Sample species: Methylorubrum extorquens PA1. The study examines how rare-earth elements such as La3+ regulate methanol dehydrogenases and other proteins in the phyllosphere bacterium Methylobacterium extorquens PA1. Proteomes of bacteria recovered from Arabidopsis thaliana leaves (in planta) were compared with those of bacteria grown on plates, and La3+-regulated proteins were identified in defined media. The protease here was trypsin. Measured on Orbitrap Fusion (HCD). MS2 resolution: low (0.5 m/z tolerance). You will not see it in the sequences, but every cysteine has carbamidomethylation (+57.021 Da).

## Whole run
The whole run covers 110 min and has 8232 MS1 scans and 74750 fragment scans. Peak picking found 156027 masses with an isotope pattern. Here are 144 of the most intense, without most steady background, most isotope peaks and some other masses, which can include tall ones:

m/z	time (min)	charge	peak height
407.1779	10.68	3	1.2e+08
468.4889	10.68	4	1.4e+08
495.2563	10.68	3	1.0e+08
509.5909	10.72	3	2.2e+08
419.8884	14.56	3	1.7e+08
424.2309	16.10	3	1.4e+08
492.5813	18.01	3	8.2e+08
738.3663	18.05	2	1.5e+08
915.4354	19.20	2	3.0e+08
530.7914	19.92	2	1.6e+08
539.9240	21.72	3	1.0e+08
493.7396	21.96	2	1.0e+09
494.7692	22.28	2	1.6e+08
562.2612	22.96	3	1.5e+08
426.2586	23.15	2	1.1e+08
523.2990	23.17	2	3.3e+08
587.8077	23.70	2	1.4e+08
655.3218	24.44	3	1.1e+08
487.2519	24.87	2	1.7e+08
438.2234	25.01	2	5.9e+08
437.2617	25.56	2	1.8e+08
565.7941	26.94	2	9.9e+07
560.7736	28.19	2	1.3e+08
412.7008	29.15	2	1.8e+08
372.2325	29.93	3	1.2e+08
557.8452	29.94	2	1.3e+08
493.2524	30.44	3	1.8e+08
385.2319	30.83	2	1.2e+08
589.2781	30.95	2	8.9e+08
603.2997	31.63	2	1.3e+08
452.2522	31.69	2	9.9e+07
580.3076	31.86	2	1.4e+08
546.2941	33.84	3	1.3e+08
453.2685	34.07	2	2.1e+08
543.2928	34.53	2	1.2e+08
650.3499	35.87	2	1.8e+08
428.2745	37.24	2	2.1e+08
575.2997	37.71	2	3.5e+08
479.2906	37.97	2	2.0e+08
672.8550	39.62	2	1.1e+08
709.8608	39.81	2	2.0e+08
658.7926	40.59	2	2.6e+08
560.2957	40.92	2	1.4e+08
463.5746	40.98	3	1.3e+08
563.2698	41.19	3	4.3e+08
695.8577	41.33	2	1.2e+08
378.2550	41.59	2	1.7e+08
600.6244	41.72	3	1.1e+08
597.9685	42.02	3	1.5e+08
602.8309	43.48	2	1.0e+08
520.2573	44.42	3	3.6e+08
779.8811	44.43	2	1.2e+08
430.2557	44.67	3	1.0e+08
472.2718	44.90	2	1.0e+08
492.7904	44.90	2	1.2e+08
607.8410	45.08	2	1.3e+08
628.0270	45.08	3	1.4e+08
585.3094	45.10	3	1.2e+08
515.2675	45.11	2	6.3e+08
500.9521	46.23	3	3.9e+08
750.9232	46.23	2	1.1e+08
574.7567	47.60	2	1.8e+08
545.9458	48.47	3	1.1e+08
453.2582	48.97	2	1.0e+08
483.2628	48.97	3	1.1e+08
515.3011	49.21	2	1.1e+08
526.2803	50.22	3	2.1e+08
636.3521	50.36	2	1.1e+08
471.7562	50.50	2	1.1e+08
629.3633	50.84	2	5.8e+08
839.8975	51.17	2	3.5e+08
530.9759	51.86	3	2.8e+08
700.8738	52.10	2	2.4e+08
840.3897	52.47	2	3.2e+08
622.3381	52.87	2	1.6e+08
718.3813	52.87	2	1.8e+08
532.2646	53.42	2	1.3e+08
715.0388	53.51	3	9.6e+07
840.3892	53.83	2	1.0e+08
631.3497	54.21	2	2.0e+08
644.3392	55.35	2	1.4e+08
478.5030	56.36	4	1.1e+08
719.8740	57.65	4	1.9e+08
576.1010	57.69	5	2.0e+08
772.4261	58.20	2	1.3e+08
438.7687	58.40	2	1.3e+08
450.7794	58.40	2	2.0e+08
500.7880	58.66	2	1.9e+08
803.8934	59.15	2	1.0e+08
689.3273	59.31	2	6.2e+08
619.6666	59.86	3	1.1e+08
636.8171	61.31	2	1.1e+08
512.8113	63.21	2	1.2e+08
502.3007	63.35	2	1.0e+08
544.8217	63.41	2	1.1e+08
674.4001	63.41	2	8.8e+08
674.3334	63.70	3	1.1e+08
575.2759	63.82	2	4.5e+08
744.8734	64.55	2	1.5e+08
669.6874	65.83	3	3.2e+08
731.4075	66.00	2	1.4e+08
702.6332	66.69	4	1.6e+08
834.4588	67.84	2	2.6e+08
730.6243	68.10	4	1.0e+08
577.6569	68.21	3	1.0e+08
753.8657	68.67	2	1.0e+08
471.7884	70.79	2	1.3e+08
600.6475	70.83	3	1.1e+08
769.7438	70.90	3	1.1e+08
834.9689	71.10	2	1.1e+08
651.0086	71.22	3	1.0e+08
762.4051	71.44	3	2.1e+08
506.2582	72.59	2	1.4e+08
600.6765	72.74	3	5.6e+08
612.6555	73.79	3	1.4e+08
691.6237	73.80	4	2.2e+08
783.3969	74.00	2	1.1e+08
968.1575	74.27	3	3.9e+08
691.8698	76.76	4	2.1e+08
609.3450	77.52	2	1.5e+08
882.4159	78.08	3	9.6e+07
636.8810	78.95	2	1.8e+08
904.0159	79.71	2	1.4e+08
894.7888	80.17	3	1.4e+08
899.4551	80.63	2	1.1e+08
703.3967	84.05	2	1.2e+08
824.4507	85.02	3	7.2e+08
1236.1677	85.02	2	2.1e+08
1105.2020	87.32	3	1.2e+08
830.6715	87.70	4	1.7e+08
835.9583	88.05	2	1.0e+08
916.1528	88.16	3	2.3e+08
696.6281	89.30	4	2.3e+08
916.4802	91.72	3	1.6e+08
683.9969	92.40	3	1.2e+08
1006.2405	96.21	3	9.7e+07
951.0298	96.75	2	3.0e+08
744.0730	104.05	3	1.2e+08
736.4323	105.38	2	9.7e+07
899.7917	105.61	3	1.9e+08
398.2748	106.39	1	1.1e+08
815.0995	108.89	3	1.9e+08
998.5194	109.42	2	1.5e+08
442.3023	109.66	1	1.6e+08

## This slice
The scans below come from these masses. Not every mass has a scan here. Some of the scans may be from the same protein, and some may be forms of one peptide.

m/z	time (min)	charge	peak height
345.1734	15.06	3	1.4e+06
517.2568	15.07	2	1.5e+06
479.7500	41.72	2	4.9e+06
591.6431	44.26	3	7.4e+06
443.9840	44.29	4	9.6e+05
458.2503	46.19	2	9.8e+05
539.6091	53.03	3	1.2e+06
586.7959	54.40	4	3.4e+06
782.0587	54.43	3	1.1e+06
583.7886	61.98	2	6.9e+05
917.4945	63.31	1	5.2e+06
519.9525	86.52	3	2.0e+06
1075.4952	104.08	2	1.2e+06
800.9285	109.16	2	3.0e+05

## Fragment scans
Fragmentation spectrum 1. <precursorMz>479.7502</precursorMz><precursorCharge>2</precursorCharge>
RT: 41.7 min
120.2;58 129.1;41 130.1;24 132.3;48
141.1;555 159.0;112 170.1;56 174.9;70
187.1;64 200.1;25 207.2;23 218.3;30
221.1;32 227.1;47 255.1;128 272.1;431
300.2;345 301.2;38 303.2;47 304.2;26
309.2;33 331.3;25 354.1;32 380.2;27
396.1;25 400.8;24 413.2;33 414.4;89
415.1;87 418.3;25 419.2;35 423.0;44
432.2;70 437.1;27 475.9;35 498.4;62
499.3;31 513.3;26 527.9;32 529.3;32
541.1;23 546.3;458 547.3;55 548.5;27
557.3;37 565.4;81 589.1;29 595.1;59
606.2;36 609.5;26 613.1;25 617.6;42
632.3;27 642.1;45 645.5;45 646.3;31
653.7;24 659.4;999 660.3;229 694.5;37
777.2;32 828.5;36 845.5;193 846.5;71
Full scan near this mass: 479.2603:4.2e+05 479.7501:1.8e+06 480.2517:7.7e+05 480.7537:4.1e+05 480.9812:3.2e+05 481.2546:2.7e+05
Best hit: IWINCPR, probability 99%
Source protein: Putative pyridoxamine 5'-phosphate oxidase, putative flavin-nucleotide-binding protein (TK0001_0051, A0A2N9AH12, Methylorubrum extorquens)
Fragment matches:
| m/z | ion |
|---|---|
| 159.0 | immonium W |
| 255.1 | y2-NH3+ |
| 272.1 | y2+ or a2+ |
| 300.2 | b2+ |
| 432.2 | y3+ |
| 546.3 | y4+ |
| 547.3 | y4+ isotope |
| 659.4 | y5+ |
| 660.3 | y5+ isotope |
| 845.5 | y6+ |
| 846.5 | y6+ isotope |

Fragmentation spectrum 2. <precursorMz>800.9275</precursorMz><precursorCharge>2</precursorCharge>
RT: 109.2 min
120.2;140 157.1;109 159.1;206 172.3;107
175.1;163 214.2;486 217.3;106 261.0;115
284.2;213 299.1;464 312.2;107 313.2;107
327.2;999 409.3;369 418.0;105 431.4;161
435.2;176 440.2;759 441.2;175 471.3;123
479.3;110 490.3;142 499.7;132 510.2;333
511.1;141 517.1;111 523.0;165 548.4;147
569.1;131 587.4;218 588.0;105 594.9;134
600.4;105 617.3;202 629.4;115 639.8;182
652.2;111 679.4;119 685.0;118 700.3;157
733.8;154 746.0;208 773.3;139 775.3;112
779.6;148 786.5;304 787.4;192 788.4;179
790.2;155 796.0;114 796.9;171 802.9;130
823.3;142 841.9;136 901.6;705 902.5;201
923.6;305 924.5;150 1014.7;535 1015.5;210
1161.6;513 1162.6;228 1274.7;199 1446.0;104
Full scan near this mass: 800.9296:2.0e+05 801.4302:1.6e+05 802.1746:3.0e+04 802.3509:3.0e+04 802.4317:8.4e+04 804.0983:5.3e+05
Best hit: (+43.01)-IGLLFIDFETPHR, probability 90%
Source protein: Putative pyridoxamine 5'-phosphate oxidase, putative flavin-nucleotide-binding protein (TK0001_0051, A0A2N9AH12, Methylorubrum extorquens)
Fragment matches:
| m/z | ion |
|---|---|
| 120.2 | immonium F |
| 157.1 | b1+ |
| 175.1 | y1+ |
| 214.2 | b2+ |
| 299.1 | a3+ |
| 312.2 | y2+ |
| 327.2 | b3+ |
| 409.3 | y3+ |
| 440.2 | b4+ |
| 441.2 | b4+ isotope |
| 510.2 | y4+ |
| 511.1 | y4+ isotope |
| 587.4 | b5+ |
| 786.5 | y6+ |
| 787.4 | y6+ isotope |
| 901.6 | y7+ |
| 902.5 | y7+ isotope |
| 1014.7 | y8+ |
| 1015.5 | y8+ isotope |
| 1161.6 | y9+ |
| 1162.6 | y9+ isotope |
| 1274.7 | y10+ |

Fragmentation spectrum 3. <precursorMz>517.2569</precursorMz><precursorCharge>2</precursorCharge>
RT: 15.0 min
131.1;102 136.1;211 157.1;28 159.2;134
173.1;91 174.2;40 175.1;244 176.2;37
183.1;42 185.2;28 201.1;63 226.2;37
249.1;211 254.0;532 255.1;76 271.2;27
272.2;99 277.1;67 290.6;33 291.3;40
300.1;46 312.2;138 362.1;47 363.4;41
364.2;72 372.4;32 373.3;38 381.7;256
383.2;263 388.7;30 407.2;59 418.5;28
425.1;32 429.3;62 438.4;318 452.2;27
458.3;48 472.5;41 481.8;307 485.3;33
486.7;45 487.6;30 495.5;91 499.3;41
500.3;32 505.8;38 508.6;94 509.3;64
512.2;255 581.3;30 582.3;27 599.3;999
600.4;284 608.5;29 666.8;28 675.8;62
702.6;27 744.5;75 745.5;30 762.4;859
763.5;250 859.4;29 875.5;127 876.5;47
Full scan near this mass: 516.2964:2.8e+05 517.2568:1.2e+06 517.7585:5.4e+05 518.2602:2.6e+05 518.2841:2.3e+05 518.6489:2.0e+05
Best hit: ASLYSEAHR, probability 99%
Source protein: Putative pyridoxamine 5'-phosphate oxidase, putative flavin-nucleotide-binding protein (TK0001_0051, A0A2N9AH12, Methylorubrum extorquens)
Fragment matches:
| m/z | ion |
|---|---|
| 131.1 | a2+ |
| 136.1 | immonium Y |
| 157.1 | y1-H2O+ |
| 159.2 | b2+ |
| 175.1 | y1+ |
| 254.0 | b3-H2O+ |
| 272.2 | b3+ |
| 300.1 | y5++ |
| 312.2 | y2+ |
| 381.7 | y6++ |
| 383.2 | y3+ |
| 407.2 | a4+ |
| 438.4 | y7++ |
| 481.8 | y8++ |
| 508.6 | parent-H2O++ |
| 512.2 | y4+ |
| 581.3 | y5-H2O+ |
| 599.3 | y5+ |
| 600.4 | y5+ isotope |
| 762.4 | y6+ |
| 763.5 | y6+ isotope |
| 859.4 | b8+ |
| 875.5 | y7+ |
| 876.5 | y7+ isotope |

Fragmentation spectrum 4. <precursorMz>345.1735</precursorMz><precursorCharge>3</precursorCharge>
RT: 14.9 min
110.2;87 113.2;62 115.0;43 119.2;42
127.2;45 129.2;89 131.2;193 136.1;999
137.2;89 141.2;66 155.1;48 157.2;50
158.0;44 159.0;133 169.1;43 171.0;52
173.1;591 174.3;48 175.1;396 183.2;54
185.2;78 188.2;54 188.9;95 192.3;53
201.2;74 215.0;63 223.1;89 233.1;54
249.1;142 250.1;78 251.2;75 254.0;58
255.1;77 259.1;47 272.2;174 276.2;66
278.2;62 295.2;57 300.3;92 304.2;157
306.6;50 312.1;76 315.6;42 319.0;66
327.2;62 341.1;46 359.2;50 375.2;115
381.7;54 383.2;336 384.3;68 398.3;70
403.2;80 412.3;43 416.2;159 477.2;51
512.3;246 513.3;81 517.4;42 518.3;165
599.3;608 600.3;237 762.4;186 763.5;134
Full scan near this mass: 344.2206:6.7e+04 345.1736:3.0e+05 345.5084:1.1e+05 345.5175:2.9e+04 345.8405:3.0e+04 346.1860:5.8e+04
The same neutral mass as scan 3, at another charge and at about the same time. The peaks in common include scan 3's y1+, y2+, y3+, y4+, y5+, y5++, y6+ and y6++.
Best hit: ASLYSEAHR, probability 99%
Source protein: Putative pyridoxamine 5'-phosphate oxidase, putative flavin-nucleotide-binding protein (TK0001_0051, A0A2N9AH12, Methylorubrum extorquens)
Fragment matches:
| m/z | ion |
|---|---|
| 110.2 | immonium H |
| 131.2 | a2+ |
| 136.1 | immonium Y |
| 159.0 | b2+ |
| 175.1 | y1+ |
| 272.2 | b3+ |
| 300.3 | y5++ |
| 312.1 | y2+ |
| 381.7 | y6++ |
| 383.2 | y3+ |
| 384.3 | y3+ isotope |
| 512.3 | y4+ |
| 513.3 | y4+ isotope |
| 599.3 | y5+ |
| 600.3 | y5+ isotope |
| 762.4 | y6+ |

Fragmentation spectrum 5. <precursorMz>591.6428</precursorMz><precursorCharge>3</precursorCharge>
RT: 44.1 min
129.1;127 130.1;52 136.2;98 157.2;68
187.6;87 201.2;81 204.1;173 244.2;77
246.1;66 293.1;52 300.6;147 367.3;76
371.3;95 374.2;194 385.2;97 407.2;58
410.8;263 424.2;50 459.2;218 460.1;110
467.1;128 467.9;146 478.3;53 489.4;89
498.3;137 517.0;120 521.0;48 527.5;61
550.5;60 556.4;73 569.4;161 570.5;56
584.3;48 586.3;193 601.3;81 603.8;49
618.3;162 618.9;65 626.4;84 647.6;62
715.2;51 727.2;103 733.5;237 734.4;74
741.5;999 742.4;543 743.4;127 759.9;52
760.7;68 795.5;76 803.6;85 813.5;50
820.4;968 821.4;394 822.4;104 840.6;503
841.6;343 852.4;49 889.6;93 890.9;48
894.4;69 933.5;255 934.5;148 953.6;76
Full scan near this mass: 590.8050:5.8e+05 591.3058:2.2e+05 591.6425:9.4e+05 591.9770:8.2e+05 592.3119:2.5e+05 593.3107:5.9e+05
Best hit: RLDLAGDVISDEDKAR, probability 99%
Source protein: Putative pyridoxamine 5'-phosphate oxidase, putative flavin-nucleotide-binding protein (TK0001_0051, A0A2N9AH12, Methylorubrum extorquens)
Fragment matches:
| m/z | ion |
|---|---|
| 129.1 | a1+ |
| 157.2 | y1-H2O+ |
| 246.1 | y2+ |
| 371.3 | b7++ |
| 374.2 | y3+ |
| 385.2 | b3+ |
| 410.8 | y7++ |
| 467.1 | y8++ |
| 489.4 | y4+ |
| 498.3 | b4+ |
| 517.0 | y9++ |
| 521.0 | b10++ |
| 569.4 | b5+ |
| 570.5 | b5+ isotope |
| 601.3 | y5-NH3+ |
| 618.3 | y5+ |
| 626.4 | b6+ |
| 733.5 | y6+ |
| 734.4 | y6+ isotope |
| 741.5 | b7+ |
| 742.4 | b7+ isotope |
| 820.4 | y7+ |
| 821.4 | y7+ isotope |
| 840.6 | b8+ |
| 841.6 | b8+ isotope |
| 933.5 | y8+ |
| 934.5 | y8+ isotope |
| 953.6 | b9+ |

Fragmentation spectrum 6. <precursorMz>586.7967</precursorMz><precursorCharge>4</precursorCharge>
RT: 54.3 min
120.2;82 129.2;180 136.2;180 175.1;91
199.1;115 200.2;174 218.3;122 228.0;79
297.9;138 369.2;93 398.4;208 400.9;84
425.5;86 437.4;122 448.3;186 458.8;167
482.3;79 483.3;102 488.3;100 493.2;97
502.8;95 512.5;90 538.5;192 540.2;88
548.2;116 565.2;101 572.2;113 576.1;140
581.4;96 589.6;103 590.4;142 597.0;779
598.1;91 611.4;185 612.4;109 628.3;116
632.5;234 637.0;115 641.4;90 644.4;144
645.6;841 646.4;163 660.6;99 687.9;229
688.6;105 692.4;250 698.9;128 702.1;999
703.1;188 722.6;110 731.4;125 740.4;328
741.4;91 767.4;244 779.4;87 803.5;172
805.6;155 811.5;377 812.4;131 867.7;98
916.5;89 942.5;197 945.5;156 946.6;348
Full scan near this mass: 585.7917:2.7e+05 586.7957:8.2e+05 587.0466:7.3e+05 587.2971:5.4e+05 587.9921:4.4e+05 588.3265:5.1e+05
Best hit: VQGHASLLRDDPLMAEYTEAK, probability 99%
Source protein: Putative pyridoxamine 5'-phosphate oxidase, putative flavin-nucleotide-binding protein (TK0001_0051, A0A2N9AH12, Methylorubrum extorquens)
Fragment matches:
| m/z | ion |
|---|---|
| 129.2 | y1-H2O+ |
| 136.2 | immonium Y |
| 200.2 | a2+ or y2-H2O+ |
| 218.3 | y2+ |
| 448.3 | y4+ |
| 597.0 | b11++ |
| 611.4 | y5+ |
| 645.6 | b12++ |
| 702.1 | b13++ |
| 740.4 | y6+ |
| 741.4 | y6+ isotope |
| 767.4 | b14++ |
| 811.5 | y7+ |
| 812.4 | y7+ isotope |
| 867.7 | b16++ |
| 942.5 | y8+ |

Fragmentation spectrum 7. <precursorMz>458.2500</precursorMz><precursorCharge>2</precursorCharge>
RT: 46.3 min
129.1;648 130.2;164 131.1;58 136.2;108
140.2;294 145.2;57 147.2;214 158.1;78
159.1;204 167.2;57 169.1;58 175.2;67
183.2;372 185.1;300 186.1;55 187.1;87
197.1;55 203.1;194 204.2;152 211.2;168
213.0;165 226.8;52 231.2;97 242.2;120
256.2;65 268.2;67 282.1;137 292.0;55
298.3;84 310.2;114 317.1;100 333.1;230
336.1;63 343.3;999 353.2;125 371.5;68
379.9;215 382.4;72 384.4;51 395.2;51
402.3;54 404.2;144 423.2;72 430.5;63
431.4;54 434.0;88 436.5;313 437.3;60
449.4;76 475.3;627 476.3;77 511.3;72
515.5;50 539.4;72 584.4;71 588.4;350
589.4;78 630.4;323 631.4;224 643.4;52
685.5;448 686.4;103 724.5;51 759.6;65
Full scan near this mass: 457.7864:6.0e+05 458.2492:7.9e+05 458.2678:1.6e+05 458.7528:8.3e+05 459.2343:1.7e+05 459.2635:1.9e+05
Best hit: ETPLAAWK, probability 95%
Source protein: Putative pyridoxamine 5'-phosphate oxidase, putative flavin-nucleotide-binding protein (TK0001_0051, A0A2N9AH12, Methylorubrum extorquens)
Fragment matches:
| m/z | ion |
|---|---|
| 129.1 | y1-H2O+ |
| 147.2 | y1+ |
| 159.1 | immonium W |
| 203.1 | a2+ |
| 213.0 | b2-H2O+ |
| 231.2 | b2+ |
| 310.2 | b3-H2O+ |
| 333.1 | y2+ |
| 343.3 | y6++ |
| 404.2 | y3+ |
| 423.2 | b4-H2O+ |
| 449.4 | parent-H2O++ |
| 475.3 | y4+ |
| 476.3 | y4+ isotope |
| 588.4 | y5+ |
| 589.4 | y5+ isotope |
| 685.5 | y6+ |
| 686.4 | y6+ isotope |

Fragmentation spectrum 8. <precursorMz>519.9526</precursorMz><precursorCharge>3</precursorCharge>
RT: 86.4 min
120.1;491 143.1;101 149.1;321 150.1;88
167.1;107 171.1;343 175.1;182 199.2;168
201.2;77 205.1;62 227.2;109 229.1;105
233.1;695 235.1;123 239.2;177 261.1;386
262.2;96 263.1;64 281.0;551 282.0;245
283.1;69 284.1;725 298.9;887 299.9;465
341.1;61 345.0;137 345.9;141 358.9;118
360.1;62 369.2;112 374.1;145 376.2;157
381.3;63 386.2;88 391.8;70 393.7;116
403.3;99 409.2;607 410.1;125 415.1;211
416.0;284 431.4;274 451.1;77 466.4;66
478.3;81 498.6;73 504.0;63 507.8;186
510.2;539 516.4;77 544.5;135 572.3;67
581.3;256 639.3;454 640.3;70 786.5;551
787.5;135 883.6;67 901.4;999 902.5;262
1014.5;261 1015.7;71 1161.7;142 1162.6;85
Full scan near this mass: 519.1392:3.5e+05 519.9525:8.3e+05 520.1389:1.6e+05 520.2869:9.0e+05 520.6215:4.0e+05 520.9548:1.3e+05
Relative to scan 2, this peptide measures about 43.00 Da lighter. Shared peaks include scan 2's y1+, y3+, y4+, y6+, y7+, y8+ and y9+. Moved by the same mass: scan 2's b2+ to 171.1, b3+ to 284.1, b5+ to 544.5.
Best hit: IGLLFIDFETPHR, probability 99%
Source protein: Putative pyridoxamine 5'-phosphate oxidase, putative flavin-nucleotide-binding protein (TK0001_0051, A0A2N9AH12, Methylorubrum extorquens)
Fragment matches:
| m/z | ion |
|---|---|
| 120.1 | immonium F |
| 143.1 | a2+ |
| 171.1 | b2+ |
| 175.1 | y1+ |
| 199.2 | b4++ |
| 205.1 | y3++ |
| 284.1 | b3+ |
| 393.7 | y6++ |
| 409.2 | y3+ |
| 410.1 | y3+ isotope |
| 507.8 | y8++ |
| 510.2 | y4+ |
| 544.5 | b5+ |
| 572.3 | y9-H2O++ |
| 581.3 | y9++ |
| 639.3 | y5+ |
| 640.3 | y5+ isotope |
| 786.5 | y6+ |
| 787.5 | y6+ isotope |
| 901.4 | y7+ |
| 902.5 | y7+ isotope |
| 1014.5 | y8+ |
| 1015.7 | y8+ isotope |
| 1161.7 | y9+ |
| 1162.6 | y9+ isotope |

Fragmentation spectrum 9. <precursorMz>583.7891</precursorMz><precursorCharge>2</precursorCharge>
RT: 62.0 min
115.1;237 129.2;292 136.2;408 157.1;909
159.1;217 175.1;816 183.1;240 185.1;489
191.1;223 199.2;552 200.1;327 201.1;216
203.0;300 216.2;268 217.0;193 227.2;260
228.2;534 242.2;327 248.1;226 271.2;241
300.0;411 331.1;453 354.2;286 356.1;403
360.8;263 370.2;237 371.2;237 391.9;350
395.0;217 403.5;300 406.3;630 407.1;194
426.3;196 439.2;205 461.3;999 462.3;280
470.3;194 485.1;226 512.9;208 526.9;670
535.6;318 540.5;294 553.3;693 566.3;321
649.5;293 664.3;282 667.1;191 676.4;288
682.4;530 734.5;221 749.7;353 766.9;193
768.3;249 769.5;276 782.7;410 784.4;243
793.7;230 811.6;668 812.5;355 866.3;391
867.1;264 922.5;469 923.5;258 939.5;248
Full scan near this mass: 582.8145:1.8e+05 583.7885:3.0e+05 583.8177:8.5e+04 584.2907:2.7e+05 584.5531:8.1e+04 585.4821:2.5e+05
Best hit: (+43.01)-ALQEEFGTTK, probability 90%
Source protein: Putative pyridoxamine 5'-phosphate oxidase, putative flavin-nucleotide-binding protein (TK0001_0051, A0A2N9AH12, Methylorubrum extorquens)
Fragment matches:
| m/z | ion |
|---|---|
| 115.1 | b1+ |
| 129.2 | y1-H2O+ |
| 228.2 | b2+ |
| 248.1 | y2+ |
| 356.1 | b3+ |
| 406.3 | y4+ |
| 407.1 | y4+ isotope |
| 470.3 | y8++ |
| 526.9 | y9++ |
| 553.3 | y5+ |
| 664.3 | y6-H2O+ |
| 682.4 | y6+ |
| 811.6 | y7+ |
| 812.5 | y7+ isotope |
| 939.5 | y8+ |

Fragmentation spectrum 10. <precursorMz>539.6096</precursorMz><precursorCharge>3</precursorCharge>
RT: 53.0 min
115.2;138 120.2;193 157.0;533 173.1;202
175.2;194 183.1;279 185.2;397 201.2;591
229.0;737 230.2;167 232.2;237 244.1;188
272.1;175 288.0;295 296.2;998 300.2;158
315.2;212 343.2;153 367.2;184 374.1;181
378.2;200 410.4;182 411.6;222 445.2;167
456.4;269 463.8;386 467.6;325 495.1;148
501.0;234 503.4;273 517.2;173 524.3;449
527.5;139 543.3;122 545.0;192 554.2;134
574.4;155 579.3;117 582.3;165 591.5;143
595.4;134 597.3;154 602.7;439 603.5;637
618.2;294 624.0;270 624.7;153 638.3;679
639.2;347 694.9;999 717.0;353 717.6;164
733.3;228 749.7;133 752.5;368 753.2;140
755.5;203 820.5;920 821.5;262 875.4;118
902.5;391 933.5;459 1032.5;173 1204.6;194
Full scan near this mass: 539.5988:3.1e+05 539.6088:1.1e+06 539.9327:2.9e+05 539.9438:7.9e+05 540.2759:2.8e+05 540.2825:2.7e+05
Against scan 5, this peptide measures about 156.10 Da lighter. Shared peaks include scan 5's y3+, y5+, y6+, y7+, y8+ and y9++. Moved by the same mass: scan 5's b3+ to 229.0 (b2+ here).
Best hit: LDLAGDVISDEDKAR, probability 99%
Source protein: Putative pyridoxamine 5'-phosphate oxidase, putative flavin-nucleotide-binding protein (TK0001_0051, A0A2N9AH12, Methylorubrum extorquens)
Fragment matches:
| m/z | ion |
|---|---|
| 157.0 | y1-H2O+ |
| 175.2 | y1+ |
| 201.2 | a2+ |
| 229.0 | b2+ |
| 367.2 | y6++ |
| 374.1 | y3+ |
| 463.8 | y13+++ |
| 467.6 | y8++ |
| 517.2 | y9++ |
| 574.4 | y10++ |
| 602.7 | y11++ |
| 618.2 | y5+ |
| 638.3 | y12++ |
| 694.9 | y13++ |
| 733.3 | y6+ |
| 752.5 | y14++ |
| 820.5 | y7+ |
| 821.5 | y7+ isotope |
| 933.5 | y8+ |
| 1032.5 | y9+ |
| 1204.6 | y11+ |

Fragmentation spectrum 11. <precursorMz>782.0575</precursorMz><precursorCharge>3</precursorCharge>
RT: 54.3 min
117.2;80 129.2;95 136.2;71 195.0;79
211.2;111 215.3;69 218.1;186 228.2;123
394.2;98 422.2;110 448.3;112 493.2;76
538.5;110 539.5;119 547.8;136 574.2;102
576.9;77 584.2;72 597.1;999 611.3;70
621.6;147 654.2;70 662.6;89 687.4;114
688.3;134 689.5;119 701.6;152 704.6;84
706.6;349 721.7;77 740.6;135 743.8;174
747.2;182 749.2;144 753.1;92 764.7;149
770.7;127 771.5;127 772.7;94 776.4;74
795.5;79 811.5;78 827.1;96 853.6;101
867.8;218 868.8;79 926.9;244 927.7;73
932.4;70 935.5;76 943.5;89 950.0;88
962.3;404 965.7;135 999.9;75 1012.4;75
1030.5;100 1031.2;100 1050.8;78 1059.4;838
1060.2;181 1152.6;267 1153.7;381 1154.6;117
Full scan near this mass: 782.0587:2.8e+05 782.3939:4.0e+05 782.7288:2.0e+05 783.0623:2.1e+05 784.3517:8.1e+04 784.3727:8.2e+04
The same neutral mass as scan 6, at another charge and at about the same time. Recurring here: scan 6's b11++, b16++, y2+, y4+, y5+, y6+ and y7+.
Best hit: VQGHASLLRDDPLMAEYTEAK, probability 99%
Source protein: Putative pyridoxamine 5'-phosphate oxidase, putative flavin-nucleotide-binding protein (TK0001_0051, A0A2N9AH12, Methylorubrum extorquens)
Fragment matches:
| m/z | ion |
|---|---|
| 129.2 | y1-H2O+ |
| 136.2 | immonium Y |
| 218.1 | y2+ |
| 228.2 | b2+ |
| 422.2 | b4+ |
| 448.3 | y4+ |
| 493.2 | b5+ |
| 539.5 | b10++ |
| 576.9 | y10++ |
| 597.1 | b11++ |
| 611.3 | y5+ |
| 687.4 | y18+++ |
| 706.6 | y19+++ |
| 740.6 | y6+ |
| 749.2 | y20+++ |
| 776.4 | parent-H2O+++ |
| 811.5 | y7+ |
| 867.8 | b16++ |
| 926.9 | y16++ |
| 962.3 | y17++ |
| 1030.5 | y18++ |
| 1059.4 | y19++ |
| 1152.6 | y10+ |

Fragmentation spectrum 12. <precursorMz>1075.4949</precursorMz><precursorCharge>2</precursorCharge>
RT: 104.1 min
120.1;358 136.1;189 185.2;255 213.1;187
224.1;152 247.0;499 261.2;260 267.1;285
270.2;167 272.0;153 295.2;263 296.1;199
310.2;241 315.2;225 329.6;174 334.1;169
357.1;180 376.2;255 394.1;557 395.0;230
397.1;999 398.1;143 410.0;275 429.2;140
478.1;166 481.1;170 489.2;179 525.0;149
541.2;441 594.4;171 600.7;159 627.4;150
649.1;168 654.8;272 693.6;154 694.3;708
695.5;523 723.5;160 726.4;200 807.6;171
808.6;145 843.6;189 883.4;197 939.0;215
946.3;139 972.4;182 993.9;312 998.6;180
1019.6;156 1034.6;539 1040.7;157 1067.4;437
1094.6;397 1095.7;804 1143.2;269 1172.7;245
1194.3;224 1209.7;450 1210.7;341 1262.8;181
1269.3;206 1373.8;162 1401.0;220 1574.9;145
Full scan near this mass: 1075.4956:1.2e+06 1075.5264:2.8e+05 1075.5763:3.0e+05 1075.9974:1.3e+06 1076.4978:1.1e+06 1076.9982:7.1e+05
Best hit: DMFFLSTVDPDGMPTVSYK, probability 99%
Source protein: Putative pyridoxamine 5'-phosphate oxidase, putative flavin-nucleotide-binding protein (TK0001_0051, A0A2N9AH12, Methylorubrum extorquens)
Fragment matches:
| m/z | ion |
|---|---|
| 120.1 | immonium F |
| 136.1 | immonium Y |
| 247.0 | b2+ |
| 310.2 | y2+ |
| 376.2 | b3-H2O+ |
| 394.1 | b3+ |
| 397.1 | y3+ |
| 398.1 | y3+ isotope |
| 541.2 | b4+ |
| 654.8 | y12++ |
| 694.3 | y6+ |
| 1067.4 | parent-NH3++ |
| 1094.6 | y10+ |
| 1209.7 | y11+ |
| 1210.7 | y11+ isotope |

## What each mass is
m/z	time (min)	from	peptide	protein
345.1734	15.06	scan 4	ASLYSEAHR	Putative pyridoxamine 5'-phosphate oxidase, putative flavin-nucleotide-binding protein (A0A2N9AH12)
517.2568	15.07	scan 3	ASLYSEAHR	Putative pyridoxamine 5'-phosphate oxidase, putative flavin-nucleotide-binding protein (A0A2N9AH12)
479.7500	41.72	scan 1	IWINCPR	Putative pyridoxamine 5'-phosphate oxidase, putative flavin-nucleotide-binding protein (A0A2N9AH12)
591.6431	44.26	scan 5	RLDLAGDVISDEDKAR	Putative pyridoxamine 5'-phosphate oxidase, putative flavin-nucleotide-binding protein (A0A2N9AH12)
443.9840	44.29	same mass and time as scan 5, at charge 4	RLDLAGDVISDEDKAR	Putative pyridoxamine 5'-phosphate oxidase, putative flavin-nucleotide-binding protein (A0A2N9AH12)
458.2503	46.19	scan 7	ETPLAAWK	Putative pyridoxamine 5'-phosphate oxidase, putative flavin-nucleotide-binding protein (A0A2N9AH12)
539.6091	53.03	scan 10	LDLAGDVISDEDKAR	Putative pyridoxamine 5'-phosphate oxidase, putative flavin-nucleotide-binding protein (A0A2N9AH12)
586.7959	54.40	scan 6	VQGHASLLRDDPLMAEYTEAK	Putative pyridoxamine 5'-phosphate oxidase, putative flavin-nucleotide-binding protein (A0A2N9AH12)
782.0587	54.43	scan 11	VQGHASLLRDDPLMAEYTEAK	Putative pyridoxamine 5'-phosphate oxidase, putative flavin-nucleotide-binding protein (A0A2N9AH12)
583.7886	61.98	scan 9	(+43.01)-ALQEEFGTTK	Putative pyridoxamine 5'-phosphate oxidase, putative flavin-nucleotide-binding protein (A0A2N9AH12)
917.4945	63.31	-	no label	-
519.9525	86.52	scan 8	IGLLFIDFETPHR	Putative pyridoxamine 5'-phosphate oxidase, putative flavin-nucleotide-binding protein (A0A2N9AH12)
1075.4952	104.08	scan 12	DMFFLSTVDPDGMPTVSYK	Putative pyridoxamine 5'-phosphate oxidase, putative flavin-nucleotide-binding protein (A0A2N9AH12)
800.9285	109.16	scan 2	(+43.01)-IGLLFIDFETPHR	Putative pyridoxamine 5'-phosphate oxidase, putative flavin-nucleotide-binding protein (A0A2N9AH12)

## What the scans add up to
- Scans 1, 2, 3, 4, 5, 6, 7, 8, 9, 10, 11 and 12: 9 peptides of Putative pyridoxamine 5'-phosphate oxidase, putative flavin-nucleotide-binding protein (TK0001_0051, A0A2N9AH12, Methylorubrum extorquens). These scans cover residues 2-20, 46-64, 102-114, 117-137, 147-153 and 173-196 of its 217 residues.